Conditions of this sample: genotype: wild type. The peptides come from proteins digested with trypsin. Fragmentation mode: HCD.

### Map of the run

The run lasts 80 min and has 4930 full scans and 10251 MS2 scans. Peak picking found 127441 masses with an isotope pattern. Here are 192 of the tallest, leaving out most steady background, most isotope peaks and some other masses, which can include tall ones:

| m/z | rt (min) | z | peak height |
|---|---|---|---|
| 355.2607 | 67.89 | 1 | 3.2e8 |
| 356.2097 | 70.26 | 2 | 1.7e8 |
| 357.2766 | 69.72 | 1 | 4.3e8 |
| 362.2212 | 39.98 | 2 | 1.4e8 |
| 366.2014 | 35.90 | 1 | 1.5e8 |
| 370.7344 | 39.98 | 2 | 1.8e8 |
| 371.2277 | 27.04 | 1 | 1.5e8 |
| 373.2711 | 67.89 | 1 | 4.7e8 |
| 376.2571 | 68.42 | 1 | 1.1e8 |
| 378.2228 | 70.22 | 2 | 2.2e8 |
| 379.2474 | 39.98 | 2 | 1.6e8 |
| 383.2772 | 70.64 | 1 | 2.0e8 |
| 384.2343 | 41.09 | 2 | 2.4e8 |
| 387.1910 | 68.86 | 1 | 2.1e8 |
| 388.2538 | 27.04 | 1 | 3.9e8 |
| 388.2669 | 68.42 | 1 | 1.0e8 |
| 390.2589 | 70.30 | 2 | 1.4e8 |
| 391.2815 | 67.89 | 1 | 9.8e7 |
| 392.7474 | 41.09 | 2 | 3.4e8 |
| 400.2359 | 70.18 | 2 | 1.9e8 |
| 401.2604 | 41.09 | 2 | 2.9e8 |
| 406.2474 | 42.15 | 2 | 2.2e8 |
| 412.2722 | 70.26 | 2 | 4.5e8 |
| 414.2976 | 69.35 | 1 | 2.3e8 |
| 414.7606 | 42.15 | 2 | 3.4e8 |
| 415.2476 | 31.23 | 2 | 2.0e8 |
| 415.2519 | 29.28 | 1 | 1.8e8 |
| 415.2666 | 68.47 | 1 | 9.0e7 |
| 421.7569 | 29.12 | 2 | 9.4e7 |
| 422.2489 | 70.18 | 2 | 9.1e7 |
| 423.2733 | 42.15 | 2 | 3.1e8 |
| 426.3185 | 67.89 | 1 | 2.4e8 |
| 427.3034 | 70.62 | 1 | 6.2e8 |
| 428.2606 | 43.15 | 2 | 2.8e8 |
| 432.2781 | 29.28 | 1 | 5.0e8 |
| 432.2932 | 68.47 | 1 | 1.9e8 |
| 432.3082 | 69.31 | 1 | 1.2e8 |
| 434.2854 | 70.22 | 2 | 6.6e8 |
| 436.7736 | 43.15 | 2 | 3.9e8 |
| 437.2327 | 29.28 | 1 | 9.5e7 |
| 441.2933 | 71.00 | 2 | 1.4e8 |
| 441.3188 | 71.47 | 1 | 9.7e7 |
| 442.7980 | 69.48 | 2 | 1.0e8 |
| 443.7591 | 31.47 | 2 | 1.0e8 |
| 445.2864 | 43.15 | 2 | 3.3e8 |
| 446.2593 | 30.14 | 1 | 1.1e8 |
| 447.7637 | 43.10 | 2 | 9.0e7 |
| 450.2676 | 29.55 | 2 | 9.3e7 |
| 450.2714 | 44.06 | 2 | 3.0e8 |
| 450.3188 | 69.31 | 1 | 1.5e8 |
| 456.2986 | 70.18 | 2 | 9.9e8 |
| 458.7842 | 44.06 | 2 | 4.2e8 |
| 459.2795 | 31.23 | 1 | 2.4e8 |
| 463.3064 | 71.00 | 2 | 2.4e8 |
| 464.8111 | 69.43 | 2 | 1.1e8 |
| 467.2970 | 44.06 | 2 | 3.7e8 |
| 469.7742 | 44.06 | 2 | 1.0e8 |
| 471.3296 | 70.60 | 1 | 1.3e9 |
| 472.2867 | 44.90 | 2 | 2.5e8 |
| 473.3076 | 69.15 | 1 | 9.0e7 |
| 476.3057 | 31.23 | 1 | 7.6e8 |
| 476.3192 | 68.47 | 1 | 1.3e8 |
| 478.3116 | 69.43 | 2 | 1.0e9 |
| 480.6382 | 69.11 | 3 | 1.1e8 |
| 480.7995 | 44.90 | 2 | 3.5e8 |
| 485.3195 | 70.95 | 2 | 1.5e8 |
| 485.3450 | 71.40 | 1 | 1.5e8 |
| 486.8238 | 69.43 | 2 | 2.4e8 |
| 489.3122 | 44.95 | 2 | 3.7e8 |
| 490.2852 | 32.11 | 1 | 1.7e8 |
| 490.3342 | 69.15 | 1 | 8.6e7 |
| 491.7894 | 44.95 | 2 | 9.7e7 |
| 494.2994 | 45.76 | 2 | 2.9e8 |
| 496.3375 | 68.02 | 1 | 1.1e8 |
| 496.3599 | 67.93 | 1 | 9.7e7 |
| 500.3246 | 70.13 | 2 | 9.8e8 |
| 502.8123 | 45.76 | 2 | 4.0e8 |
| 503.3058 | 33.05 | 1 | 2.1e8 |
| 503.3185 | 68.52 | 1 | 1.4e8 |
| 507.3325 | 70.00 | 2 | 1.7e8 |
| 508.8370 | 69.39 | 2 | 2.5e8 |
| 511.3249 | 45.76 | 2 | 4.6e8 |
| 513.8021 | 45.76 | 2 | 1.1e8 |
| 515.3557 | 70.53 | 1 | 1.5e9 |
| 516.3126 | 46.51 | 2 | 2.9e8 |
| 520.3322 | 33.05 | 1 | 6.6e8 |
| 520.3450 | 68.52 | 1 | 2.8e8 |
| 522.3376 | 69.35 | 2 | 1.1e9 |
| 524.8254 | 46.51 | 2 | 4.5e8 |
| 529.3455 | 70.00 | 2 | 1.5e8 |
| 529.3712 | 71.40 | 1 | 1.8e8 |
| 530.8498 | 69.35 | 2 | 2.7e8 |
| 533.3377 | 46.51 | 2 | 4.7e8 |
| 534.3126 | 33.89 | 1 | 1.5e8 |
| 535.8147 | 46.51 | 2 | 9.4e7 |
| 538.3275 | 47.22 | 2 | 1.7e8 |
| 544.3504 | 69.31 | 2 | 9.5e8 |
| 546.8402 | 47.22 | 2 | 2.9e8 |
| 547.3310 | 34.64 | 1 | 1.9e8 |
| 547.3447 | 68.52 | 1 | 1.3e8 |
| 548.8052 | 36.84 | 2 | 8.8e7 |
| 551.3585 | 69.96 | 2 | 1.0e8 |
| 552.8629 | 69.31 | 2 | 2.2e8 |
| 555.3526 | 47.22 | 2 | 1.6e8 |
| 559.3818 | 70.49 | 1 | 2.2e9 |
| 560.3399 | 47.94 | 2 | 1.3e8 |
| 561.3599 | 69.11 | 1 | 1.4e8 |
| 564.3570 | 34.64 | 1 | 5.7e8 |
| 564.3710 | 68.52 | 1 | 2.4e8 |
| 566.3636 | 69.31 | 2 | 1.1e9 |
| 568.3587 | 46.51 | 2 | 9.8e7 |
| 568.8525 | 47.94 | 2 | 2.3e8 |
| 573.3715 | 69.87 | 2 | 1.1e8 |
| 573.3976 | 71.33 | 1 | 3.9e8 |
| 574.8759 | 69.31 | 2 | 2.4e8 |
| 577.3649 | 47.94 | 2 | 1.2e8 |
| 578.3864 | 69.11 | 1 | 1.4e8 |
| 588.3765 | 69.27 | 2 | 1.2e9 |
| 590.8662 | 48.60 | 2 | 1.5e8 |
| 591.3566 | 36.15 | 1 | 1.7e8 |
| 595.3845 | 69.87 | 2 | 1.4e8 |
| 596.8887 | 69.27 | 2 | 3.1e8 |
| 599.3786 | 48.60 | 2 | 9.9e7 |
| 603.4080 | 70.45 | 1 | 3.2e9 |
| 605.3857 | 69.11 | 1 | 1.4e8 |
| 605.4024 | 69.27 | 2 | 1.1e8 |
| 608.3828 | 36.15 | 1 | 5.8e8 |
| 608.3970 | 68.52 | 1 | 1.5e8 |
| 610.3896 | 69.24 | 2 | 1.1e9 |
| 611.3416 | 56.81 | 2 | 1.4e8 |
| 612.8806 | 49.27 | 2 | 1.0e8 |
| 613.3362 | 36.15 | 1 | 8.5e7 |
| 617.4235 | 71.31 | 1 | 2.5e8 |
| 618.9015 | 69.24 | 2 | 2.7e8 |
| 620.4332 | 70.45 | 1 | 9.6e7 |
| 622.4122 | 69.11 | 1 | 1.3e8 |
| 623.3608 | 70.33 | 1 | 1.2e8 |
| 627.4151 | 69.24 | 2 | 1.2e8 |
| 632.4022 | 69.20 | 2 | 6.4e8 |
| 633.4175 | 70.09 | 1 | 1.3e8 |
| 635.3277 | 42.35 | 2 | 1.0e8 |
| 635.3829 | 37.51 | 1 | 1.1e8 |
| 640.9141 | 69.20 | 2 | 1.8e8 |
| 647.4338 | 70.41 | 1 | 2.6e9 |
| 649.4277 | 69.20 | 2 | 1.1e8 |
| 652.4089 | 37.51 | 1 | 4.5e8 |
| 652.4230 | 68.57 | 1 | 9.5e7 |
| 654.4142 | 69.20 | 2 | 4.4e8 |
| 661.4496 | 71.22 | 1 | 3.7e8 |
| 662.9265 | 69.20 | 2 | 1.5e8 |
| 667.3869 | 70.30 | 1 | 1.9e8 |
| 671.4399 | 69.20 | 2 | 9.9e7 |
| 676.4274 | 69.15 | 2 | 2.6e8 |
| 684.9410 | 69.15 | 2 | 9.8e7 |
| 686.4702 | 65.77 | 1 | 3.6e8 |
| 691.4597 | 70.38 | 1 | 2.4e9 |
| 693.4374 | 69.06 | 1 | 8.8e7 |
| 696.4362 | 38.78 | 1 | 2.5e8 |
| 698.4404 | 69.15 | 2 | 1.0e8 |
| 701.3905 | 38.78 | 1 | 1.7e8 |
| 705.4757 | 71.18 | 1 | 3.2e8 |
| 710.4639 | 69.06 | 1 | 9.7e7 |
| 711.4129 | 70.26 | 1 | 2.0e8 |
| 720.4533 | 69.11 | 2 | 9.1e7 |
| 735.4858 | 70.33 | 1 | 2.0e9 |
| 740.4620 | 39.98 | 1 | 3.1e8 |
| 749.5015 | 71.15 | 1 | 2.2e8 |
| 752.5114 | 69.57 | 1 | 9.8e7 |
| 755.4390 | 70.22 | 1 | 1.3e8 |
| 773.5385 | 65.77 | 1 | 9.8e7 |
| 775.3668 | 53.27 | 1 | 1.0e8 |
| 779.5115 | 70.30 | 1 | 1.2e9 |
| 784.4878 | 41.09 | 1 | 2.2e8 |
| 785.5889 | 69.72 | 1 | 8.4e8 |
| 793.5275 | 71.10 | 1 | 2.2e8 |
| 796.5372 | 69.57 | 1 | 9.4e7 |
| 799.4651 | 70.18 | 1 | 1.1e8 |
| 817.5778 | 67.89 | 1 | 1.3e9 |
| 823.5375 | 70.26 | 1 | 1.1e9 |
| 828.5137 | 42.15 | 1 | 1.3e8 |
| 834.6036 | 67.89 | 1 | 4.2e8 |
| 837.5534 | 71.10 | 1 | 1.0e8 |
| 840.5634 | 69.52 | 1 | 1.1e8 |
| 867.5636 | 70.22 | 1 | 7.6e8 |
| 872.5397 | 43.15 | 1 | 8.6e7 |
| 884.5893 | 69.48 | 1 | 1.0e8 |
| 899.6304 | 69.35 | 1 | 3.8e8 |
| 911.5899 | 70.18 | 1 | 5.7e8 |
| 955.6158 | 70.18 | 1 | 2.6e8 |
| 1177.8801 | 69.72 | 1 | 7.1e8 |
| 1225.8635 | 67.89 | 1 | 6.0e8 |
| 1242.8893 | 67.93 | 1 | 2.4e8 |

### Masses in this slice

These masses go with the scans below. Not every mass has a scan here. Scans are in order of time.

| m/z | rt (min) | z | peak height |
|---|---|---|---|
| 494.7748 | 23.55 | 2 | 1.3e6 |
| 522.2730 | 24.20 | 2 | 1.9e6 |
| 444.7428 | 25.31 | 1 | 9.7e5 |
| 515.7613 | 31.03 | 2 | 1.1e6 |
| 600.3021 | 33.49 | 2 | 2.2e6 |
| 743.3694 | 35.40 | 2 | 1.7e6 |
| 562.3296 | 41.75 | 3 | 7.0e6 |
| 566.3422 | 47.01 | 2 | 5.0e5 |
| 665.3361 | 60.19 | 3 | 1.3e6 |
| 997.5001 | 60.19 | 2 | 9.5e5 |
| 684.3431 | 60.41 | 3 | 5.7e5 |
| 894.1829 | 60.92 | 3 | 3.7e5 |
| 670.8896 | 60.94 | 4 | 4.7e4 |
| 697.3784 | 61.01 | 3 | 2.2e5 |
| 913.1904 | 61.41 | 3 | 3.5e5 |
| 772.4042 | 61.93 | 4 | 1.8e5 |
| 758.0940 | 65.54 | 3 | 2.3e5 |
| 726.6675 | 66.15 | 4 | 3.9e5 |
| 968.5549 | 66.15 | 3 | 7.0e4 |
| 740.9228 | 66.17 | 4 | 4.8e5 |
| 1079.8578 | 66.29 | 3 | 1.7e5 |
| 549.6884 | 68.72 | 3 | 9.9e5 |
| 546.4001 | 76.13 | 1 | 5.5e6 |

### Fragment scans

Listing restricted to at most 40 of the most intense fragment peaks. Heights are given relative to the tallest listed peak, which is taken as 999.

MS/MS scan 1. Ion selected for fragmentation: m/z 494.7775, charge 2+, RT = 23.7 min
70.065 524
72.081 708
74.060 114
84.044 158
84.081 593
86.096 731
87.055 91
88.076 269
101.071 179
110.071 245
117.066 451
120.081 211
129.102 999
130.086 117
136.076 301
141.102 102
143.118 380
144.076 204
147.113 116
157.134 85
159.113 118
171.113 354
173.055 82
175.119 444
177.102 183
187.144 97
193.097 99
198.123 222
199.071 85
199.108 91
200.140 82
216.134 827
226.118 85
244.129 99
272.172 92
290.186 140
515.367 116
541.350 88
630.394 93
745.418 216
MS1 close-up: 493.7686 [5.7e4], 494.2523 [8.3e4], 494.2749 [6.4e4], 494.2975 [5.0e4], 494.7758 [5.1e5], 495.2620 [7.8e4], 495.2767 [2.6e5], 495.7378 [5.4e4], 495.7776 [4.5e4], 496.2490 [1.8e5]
Proposed peptide: (cam)-SVDDVIKR, doubtful
What each peak is: 72.08 is imm(V), 84.08 is imm(K-NH3), 86.10 is imm(L/I), 117.07 is a1, 175.12 is y1, 216.13 is a2, 226.12 is b2-H2O, 244.13 is b2, 515.37 is y4, 630.39 is y5, 745.42 is y6

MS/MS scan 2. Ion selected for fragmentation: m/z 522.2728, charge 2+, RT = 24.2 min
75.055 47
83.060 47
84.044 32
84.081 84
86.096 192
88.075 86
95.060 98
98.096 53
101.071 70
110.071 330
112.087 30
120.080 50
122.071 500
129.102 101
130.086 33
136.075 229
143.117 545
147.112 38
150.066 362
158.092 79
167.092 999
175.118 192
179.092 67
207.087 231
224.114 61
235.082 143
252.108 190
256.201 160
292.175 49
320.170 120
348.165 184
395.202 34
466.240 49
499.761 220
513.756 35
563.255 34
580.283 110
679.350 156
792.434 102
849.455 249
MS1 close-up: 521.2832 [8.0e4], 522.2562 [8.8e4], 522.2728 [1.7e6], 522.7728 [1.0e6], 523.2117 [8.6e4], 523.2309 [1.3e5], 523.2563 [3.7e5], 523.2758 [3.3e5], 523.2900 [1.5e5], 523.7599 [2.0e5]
Proposed peptide: (cam)-HGLVNAGYR, leaning or H(cam)GLVNAGYR, doubtful
The doubt is over which residue is modified.
What each peak is (best match): 86.10 is imm(L/I), 110.07 is imm(H), 112.09 is imm(R-NH3), 136.08 is imm(Y), 158.09 is y1-NH3, 167.09 is a1, 175.12 is y1, 224.11 is a2, 252.11 is b2, 320.17 is y2-H2O, 395.20 is y3, 466.24 is y4, 513.76 is p-NH3^2, 563.26 is y5-NH3, 580.28 is y5, 679.35 is y6, 792.43 is y7, 849.46 is y8

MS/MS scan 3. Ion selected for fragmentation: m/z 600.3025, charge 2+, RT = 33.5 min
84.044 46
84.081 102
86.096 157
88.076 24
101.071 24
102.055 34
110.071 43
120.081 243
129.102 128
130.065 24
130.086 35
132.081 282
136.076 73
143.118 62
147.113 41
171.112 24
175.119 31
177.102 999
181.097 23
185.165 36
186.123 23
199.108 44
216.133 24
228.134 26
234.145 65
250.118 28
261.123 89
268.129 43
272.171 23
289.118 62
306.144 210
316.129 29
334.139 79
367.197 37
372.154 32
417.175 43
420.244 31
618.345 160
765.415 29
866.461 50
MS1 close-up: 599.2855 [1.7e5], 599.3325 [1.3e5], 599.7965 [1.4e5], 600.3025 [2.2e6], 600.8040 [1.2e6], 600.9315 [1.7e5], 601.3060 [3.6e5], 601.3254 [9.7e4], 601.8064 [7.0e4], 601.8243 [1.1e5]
Proposed peptide: (cam)-FETFPTSVSK, leaning
What each peak is: 84.04 is imm(E-H2O), 84.08 is imm(K-NH3), 102.06 is imm(E), 120.08 is imm(F), 129.10 is y1-H2O, 130.09 is y1-NH3, 147.11 is y1, 171.11 is int PT-CO, 177.10 is a1, 181.10 is int PT-H2O, 199.11 is int PT, 216.13 is y2-H2O, 234.15 is y2, 306.14 is a2, 316.13 is b2-H2O, 334.14 is b2, 417.18 is b3-H2O, 420.24 is y4, 618.35 is y6, 765.42 is y7, 866.46 is y8

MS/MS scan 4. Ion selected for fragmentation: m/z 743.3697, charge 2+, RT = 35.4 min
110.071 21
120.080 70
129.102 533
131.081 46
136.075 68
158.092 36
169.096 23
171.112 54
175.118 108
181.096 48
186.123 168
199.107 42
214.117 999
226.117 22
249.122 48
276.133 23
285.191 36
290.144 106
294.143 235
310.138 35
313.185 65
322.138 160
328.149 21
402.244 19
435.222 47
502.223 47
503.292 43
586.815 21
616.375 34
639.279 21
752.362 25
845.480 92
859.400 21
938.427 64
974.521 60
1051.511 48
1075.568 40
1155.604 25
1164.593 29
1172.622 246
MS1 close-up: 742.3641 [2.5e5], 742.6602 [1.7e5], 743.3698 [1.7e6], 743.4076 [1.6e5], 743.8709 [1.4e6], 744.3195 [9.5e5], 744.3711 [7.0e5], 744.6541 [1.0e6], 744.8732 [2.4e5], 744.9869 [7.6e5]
Proposed peptide: (cam)-TYIIGELHPDDR, leaning
What each peak is: 110.07 is imm(H), 131.08 is a1, 136.08 is imm(Y), 158.09 is y1-NH3, 175.12 is y1, 290.14 is y2, 294.14 is a2, 322.14 is b2, 435.22 is b3, 502.22 is y4, 639.28 is y5, 752.36 is y6, 938.43 is y8, 1051.51 is y9, 1164.59 is y10

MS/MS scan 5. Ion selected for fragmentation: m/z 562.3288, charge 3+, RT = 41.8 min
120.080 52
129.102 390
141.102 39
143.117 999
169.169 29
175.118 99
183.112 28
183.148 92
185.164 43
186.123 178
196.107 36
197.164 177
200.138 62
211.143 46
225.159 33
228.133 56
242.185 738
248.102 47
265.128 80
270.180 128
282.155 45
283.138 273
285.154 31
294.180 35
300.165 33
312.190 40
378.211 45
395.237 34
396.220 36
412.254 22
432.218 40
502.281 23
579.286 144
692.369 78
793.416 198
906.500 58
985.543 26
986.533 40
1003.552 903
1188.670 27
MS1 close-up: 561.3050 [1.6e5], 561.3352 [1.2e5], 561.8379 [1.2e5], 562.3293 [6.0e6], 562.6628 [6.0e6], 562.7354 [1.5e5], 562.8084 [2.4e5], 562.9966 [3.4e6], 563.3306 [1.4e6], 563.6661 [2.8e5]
Proposed peptide: (cam)-LVINGKPITIFQER, leaning
What each peak is: 120.08 is imm(F), 143.12 is a1, 175.12 is y1, 183.15 is int PI-CO, 186.12 is int GK, 200.14 is int IN-CO, 211.14 is int PI, 228.13 is int IN, 242.19 is a2, 270.18 is b2, 285.15 is int ING, 294.18 is int PIT-H2O, 300.17 is int NGK, 312.19 is int PIT, 432.22 is y3, 502.28 is y8^2, 579.29 is y4, 692.37 is y5, 793.42 is y6, 906.50 is y7, 985.54 is y8-H2O, 986.53 is y8-NH3, 1003.55 is y8, 1188.67 is y10

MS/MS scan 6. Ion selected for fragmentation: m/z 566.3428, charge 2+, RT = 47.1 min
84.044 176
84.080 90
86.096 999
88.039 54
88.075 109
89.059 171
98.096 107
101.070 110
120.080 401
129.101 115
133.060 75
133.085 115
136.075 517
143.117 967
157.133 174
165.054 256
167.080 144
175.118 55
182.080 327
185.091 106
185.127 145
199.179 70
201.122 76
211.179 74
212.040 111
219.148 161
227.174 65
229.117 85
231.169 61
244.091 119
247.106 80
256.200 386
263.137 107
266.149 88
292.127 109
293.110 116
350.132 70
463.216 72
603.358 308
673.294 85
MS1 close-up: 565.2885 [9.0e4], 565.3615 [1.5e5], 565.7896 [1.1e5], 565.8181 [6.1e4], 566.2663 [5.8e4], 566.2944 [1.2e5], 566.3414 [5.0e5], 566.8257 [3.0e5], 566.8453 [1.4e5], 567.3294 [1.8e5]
Proposed peptide: no reliable match

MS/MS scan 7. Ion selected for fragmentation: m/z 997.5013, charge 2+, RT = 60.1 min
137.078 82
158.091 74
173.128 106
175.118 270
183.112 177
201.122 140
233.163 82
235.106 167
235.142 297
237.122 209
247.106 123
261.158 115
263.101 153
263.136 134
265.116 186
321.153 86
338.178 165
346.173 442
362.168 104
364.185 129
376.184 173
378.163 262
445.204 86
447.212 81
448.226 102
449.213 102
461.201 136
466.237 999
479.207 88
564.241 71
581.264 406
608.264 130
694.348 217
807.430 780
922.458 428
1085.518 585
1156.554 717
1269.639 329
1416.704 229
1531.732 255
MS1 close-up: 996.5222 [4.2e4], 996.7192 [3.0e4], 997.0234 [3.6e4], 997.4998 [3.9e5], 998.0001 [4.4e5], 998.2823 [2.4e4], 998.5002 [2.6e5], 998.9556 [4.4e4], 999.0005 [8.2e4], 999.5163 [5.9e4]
Proposed peptide: VTYVDFLAYDILDQYR, confident
What each peak is: 158.09 is y1-NH3, 173.13 is a2, 175.12 is y1, 183.11 is b2-H2O, 201.12 is b2, 233.16 is int FL-CO, 235.11 is int AY, 235.14 is int YV-CO, 237.12 is int TY-CO, 247.11 is int TY-H2O, 261.16 is int FL, 263.10 is int DF, 263.14 is int YV, 265.12 is int TY, 321.15 is y2-NH3, 338.18 is y2, 346.17 is b3-H2O, 362.17 is int VDF, 364.19 is b3, 376.18 is int DFL, 378.16 is int YVD, 448.23 is y3-H2O, 449.21 is y3-NH3, 466.24 is y3, 479.21 is int TYVD, 564.24 is y4-NH3, 581.26 is y4, 694.35 is y5, 807.43 is y6, 922.46 is y7, 1085.52 is y8, 1156.55 is y9, 1269.64 is y10, 1416.70 is y11, 1531.73 is y12

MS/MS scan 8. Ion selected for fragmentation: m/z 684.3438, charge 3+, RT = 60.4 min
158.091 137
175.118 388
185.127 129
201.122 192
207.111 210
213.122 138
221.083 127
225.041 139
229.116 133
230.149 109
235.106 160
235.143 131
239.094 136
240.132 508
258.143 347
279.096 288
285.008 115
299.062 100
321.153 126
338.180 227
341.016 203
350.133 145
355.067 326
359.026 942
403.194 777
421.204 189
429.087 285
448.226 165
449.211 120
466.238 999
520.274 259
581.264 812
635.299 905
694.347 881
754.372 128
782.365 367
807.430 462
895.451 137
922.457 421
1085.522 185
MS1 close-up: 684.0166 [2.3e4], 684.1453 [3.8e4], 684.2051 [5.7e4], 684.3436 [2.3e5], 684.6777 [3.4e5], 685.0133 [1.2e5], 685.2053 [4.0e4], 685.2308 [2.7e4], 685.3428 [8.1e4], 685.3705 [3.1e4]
Compared with scan 7, the neutral mass is about 57.02 Da heavier. Recurring here: scan 7's y1, y2, y3, y4, y5, y6, y7 and y8. Shifted by that mass: scan 7's b2 to 258.14, b3 to 421.20.
Proposed peptide: (cam)-VTYVDFLAYDILDQYR, leaning
What each peak is: 158.09 is y1-NH3, 175.12 is y1, 185.13 is int LA, 201.12 is int DI-CO, 207.11 is int AY-CO, 229.12 is int DI, 230.15 is a2, 235.11 is int AY, 240.13 is b2-H2O, 258.14 is b2, 279.10 is int YD, 321.15 is y2-NH3, 338.18 is y2, 350.13 is int AYD, 403.19 is b3-H2O, 421.20 is b3, 448.23 is y3-H2O, 449.21 is y3-NH3, 466.24 is y3, 520.27 is b4, 581.26 is y4, 635.30 is b5, 694.35 is y5, 754.37 is a6, 782.37 is b6, 807.43 is y6, 895.45 is b7, 922.46 is y7, 1085.52 is y8

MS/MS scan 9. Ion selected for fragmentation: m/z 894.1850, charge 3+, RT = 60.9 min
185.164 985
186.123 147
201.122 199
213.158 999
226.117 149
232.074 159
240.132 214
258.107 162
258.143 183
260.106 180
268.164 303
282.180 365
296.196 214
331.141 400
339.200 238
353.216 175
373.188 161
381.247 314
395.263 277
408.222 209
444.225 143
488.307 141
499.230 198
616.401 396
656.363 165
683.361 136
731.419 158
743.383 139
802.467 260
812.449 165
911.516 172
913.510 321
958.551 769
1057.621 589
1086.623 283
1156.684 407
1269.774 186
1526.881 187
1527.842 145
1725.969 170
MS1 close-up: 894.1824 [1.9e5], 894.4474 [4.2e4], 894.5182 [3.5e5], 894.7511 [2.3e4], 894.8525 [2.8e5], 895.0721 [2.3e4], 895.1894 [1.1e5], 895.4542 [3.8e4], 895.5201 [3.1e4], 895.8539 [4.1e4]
Proposed peptide: VLLSVAC(cam)VLAQEQLVVGVADKDLLK, fairly confident
What each peak is: 185.16 is a2, 201.12 is int LS, 213.16 is b2, 232.07 is int AC(cam), 240.13 is int SVA-H2O, 258.11 is int QE, 258.14 is int SVA, 260.11 is int C(cam)V, 331.14 is int VAC(cam), 373.19 is int C(cam)VL, 395.26 is b4-H2O, 444.23 is int AC(cam)VL, 488.31 is y4, 616.40 is y5, 731.42 is y6, 802.47 is y7, 911.52 is y17-NH3^2, 958.55 is y9, 1057.62 is y10, 1156.68 is y11, 1269.77 is y12, 1526.88 is y14, 1725.97 is y16

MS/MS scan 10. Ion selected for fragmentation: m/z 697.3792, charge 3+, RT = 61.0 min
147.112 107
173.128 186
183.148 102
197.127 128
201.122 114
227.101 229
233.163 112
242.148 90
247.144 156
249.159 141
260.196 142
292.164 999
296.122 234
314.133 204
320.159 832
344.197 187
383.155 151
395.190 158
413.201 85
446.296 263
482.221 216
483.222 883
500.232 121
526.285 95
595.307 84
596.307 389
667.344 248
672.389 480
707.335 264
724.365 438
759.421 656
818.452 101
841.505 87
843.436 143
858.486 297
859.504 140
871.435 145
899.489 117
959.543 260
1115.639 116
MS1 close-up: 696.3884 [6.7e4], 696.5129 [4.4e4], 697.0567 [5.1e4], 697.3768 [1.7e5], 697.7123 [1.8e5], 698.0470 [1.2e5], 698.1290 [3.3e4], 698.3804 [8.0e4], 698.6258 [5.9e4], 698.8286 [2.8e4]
Proposed peptide: (cam)-VYYIAGFFLTVSPESVLK, leaning
What each peak is: 147.11 is y1, 173.13 is int TV-CO, 201.12 is int TV, 227.10 is int PE, 242.15 is int IAG, 260.20 is y2, 292.16 is a2, 296.12 is int SPE-H2O, 314.13 is int SPE, 320.16 is b2, 413.20 is int VSPE, 446.30 is y4, 483.22 is b3, 526.29 is int PESVL, 596.31 is b4, 667.34 is b5, 672.39 is y6, 724.37 is b6, 759.42 is y7, 843.44 is a7, 858.49 is y8, 871.44 is b7, 959.54 is y9

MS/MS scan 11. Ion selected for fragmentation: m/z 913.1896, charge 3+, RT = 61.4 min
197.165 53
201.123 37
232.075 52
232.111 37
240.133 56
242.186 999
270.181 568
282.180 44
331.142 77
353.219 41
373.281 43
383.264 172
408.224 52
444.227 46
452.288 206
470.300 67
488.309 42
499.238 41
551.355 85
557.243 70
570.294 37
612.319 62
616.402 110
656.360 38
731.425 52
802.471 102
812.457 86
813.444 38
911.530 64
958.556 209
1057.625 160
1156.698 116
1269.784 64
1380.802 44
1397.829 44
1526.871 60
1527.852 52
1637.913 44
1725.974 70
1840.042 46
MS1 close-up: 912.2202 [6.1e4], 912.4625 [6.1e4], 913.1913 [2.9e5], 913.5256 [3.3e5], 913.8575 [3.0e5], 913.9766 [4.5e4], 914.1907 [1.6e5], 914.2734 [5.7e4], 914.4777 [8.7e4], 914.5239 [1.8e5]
Against scan 9, the neutral mass is about 57.01 Da heavier. Shared peaks include that scan's y6, y7, y9, y10, y11, y12, y14 and y16. Moved by the same mass: scan 9's b2 to 270.18.
Proposed peptide: (cam)-VLLSVAC(cam)VLAQEQLVVGVADKDLLK, leaning
What each peak is: 201.12 is int LS, 232.08 is int AC(cam), 242.19 is a2, 270.18 is b2, 331.14 is int VAC(cam), 373.28 is y3, 383.26 is b3, 444.23 is int AC(cam)VL, 452.29 is b4-H2O, 470.30 is b4, 488.31 is y4, 551.36 is b5-H2O, 616.40 is y5, 731.43 is y6, 802.47 is y7, 911.53 is y17-NH3^2, 958.56 is y9, 1057.63 is y10, 1156.70 is y11, 1269.78 is y12, 1380.80 is y13-NH3, 1397.83 is y13, 1526.87 is y14, 1637.91 is y15-NH3, 1725.97 is y16

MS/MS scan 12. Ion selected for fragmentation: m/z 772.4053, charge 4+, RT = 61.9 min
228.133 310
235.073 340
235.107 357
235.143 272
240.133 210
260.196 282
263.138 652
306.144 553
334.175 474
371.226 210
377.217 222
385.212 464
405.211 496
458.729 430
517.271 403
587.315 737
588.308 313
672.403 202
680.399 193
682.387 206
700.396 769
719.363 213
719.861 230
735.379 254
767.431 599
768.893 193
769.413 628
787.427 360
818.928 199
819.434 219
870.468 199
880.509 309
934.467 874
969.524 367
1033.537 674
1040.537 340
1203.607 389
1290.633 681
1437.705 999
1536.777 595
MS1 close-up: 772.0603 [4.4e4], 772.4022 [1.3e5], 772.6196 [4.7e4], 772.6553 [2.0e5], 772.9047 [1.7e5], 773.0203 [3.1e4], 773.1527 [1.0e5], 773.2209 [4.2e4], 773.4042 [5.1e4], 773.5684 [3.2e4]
Proposed peptide: (cam)-KGSISGISM(ox)VLAAYVVFSYC(cam)ISYKELK, leaning
What each peak is: 235.07 is int SM(ox), 235.11 is int AY, 235.14 is int YV-CO, 260.20 is y2, 263.14 is int YV, 306.14 is int AAY, 334.18 is int AYV, 371.23 is y3-H2O, 385.21 is b8-H2O^2, 405.21 is int AAYV, 458.73 is b9-H2O^2, 517.27 is b10^2, 587.32 is b6, 672.40 is a7, 680.40 is y5, 682.39 is b7-H2O, 700.40 is b7, 719.36 is y11^2, 719.86 is y11^2+i, 767.43 is y6, 768.89 is y12^2, 769.41 is b8-H2O, 787.43 is b8, 870.47 is b9-CH4SO, 880.51 is y7, 934.47 is b9, 1033.54 is b10, 1040.54 is y8, 1203.61 is y9, 1290.63 is y10, 1437.71 is y11, 1536.78 is y12

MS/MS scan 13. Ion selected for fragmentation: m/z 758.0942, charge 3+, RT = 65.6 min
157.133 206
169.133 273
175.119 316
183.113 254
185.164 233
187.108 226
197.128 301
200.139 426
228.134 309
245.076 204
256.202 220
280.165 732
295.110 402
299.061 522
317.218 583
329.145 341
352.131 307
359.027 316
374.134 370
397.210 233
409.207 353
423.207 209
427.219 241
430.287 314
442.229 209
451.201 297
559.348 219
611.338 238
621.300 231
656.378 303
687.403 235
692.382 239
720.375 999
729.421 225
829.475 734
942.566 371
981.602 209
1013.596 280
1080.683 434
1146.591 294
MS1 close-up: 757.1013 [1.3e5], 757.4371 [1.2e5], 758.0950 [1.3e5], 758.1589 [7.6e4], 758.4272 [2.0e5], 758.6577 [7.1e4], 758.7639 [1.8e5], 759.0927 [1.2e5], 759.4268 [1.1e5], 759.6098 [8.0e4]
Proposed peptide: M(ox)FGVVGIPVTEIALAAQELGIK, confident
What each peak is: 295.11 is b2, 317.22 is y3, 329.15 is int AQE, 352.13 is b3, 423.21 is a4, 427.22 is int PVTE, 442.23 is int AQEL, 451.20 is b4, 559.35 is y5, 611.34 is int PVTEIA, 656.38 is b7-CH4SO, 687.40 is y6, 692.38 is a7, 720.38 is b7, 829.48 is y8, 942.57 is y9, 1013.60 is y10, 1146.59 is b11

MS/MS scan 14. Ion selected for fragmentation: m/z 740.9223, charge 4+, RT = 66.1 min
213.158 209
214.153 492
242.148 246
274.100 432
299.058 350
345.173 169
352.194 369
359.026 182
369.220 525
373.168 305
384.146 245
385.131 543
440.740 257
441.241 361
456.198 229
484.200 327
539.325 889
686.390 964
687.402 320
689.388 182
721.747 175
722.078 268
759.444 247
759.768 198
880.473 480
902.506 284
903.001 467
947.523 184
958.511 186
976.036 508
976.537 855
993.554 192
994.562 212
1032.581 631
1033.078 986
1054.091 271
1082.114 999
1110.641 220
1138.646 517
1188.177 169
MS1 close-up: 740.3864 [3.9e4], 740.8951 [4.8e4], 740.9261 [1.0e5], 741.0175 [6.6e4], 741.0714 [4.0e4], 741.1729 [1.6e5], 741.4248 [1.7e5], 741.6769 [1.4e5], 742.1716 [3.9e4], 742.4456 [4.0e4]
Proposed peptide: ALQSADVIVLFGARLNWILH(cam)FGLPPR, tentative
What each peak is: 213.16 is int VI, 214.15 is int LQ-CO, 242.15 is int LQ, 274.10 is int SAD, 352.19 is y3-NH3, 369.22 is y3, 373.17 is int SADV, 440.74 is y7^2, 539.33 is y5, 686.39 is y6, 721.75 is y18^3, 722.08 is y18^3+i, 759.44 is y19^3, 880.47 is y7, 902.51 is y15^2, 903.00 is y15^2+i, 976.04 is y16^2, 976.54 is y8-NH3, 993.55 is y8, 994.56 is y8+i, 1032.58 is y17^2, 1033.08 is y17^2+i, 1082.11 is y18^2, 1138.65 is y19^2, 1188.18 is y20^2

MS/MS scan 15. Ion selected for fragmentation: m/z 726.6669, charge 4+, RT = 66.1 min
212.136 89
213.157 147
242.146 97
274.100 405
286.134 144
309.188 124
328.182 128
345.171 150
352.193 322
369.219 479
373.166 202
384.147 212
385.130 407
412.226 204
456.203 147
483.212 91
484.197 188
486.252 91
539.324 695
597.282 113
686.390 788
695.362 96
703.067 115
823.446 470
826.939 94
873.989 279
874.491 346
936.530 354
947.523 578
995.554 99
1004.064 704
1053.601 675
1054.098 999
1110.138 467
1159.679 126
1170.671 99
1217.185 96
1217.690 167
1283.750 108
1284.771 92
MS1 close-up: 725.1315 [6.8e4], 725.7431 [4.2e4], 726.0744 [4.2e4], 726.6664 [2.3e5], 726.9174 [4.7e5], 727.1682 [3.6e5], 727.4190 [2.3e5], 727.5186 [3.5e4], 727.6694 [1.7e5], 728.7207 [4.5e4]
Proposed peptide: ALQSADVIVLFGARLNWILHFGLPPR, fairly confident
What each peak is: 213.16 is int VI, 242.15 is int LQ, 274.10 is int SAD, 286.13 is int ADV, 328.18 is int DVI, 352.19 is y3-NH3, 369.22 is y3, 373.17 is int SADV, 412.23 is y7^2, 539.32 is y5, 686.39 is y6, 823.45 is y7, 873.99 is y15^2, 874.49 is y15^2+i, 936.53 is y8, 947.52 is y16^2, 995.55 is y17-NH3^2, 1004.06 is y17^2, 1053.60 is y18^2, 1054.10 is y18^2+i, 1110.14 is y19^2, 1159.68 is y20^2, 1217.19 is y21^2, 1217.69 is y21^2+i

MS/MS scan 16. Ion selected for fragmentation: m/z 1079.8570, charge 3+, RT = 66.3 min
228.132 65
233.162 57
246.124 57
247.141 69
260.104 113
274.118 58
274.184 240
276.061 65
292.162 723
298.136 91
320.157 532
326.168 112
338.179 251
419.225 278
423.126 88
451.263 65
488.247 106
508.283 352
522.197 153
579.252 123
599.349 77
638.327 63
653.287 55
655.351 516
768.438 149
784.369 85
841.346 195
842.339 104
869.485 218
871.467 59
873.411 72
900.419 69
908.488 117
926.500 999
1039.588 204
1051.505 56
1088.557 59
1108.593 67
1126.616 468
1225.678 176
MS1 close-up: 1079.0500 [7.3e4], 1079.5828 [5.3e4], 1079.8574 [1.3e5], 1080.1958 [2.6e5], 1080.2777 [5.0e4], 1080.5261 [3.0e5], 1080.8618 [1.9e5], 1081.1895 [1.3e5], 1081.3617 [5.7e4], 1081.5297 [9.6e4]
Proposed peptide: (cam)-YVVC(cam)FDPLDGSSNIDC(cam)LVSIGTIFGIYR, leaning
What each peak is: 228.13 is int NI, 246.12 is int C(cam)L-CO, 260.10 is int VC(cam), 274.12 is int C(cam)L, 276.06 is int DC(cam), 292.16 is a2, 320.16 is b2, 326.17 is int DPL, 338.18 is y2, 419.23 is b3, 451.26 is y3, 508.28 is y4, 522.20 is int VC(cam)FD, 579.25 is b4, 638.33 is y5-NH3, 655.35 is y5, 768.44 is y6, 841.35 is b6, 869.49 is y7, 908.49 is y8-H2O, 926.50 is y8, 1039.59 is y9, 1126.62 is y10, 1225.68 is y11

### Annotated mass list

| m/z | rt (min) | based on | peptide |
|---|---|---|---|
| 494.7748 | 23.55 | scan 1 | (cam)-SVDDVIKR (only a guess) |
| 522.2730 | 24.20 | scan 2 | (cam)-HGLVNAGYR (site uncertain) |
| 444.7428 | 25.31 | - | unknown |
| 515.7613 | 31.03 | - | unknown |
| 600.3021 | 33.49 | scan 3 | (cam)-FETFPTSVSK (uncertain) |
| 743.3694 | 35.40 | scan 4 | (cam)-TYIIGELHPDDR (uncertain) |
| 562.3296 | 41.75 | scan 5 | (cam)-LVINGKPITIFQER (uncertain) |
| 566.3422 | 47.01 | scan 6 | unknown |
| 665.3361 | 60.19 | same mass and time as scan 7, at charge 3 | VTYVDFLAYDILDQYR |
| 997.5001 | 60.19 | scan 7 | VTYVDFLAYDILDQYR |
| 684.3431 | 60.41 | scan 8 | (cam)-VTYVDFLAYDILDQYR (uncertain) |
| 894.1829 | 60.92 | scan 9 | VLLSVAC(cam)VLAQEQLVVGVADKDLLK |
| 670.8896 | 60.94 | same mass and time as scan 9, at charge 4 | VLLSVAC(cam)VLAQEQLVVGVADKDLLK |
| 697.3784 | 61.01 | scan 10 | (cam)-VYYIAGFFLTVSPESVLK (uncertain) |
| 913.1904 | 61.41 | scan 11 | (cam)-VLLSVAC(cam)VLAQEQLVVGVADKDLLK (uncertain) |
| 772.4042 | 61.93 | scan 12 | (cam)-KGSISGISM(ox)VLAAYVVFSYC(cam)ISYKELK (uncertain) |
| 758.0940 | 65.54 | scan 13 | M(ox)FGVVGIPVTEIALAAQELGIK |
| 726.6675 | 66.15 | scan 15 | ALQSADVIVLFGARLNWILHFGLPPR |
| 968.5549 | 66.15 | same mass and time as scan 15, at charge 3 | ALQSADVIVLFGARLNWILHFGLPPR |
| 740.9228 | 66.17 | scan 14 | ALQSADVIVLFGARLNWILH(cam)FGLPPR (only a guess) |
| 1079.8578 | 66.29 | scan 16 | (cam)-YVVC(cam)FDPLDGSSNIDC(cam)LVSIGTIFGIYR (uncertain) |
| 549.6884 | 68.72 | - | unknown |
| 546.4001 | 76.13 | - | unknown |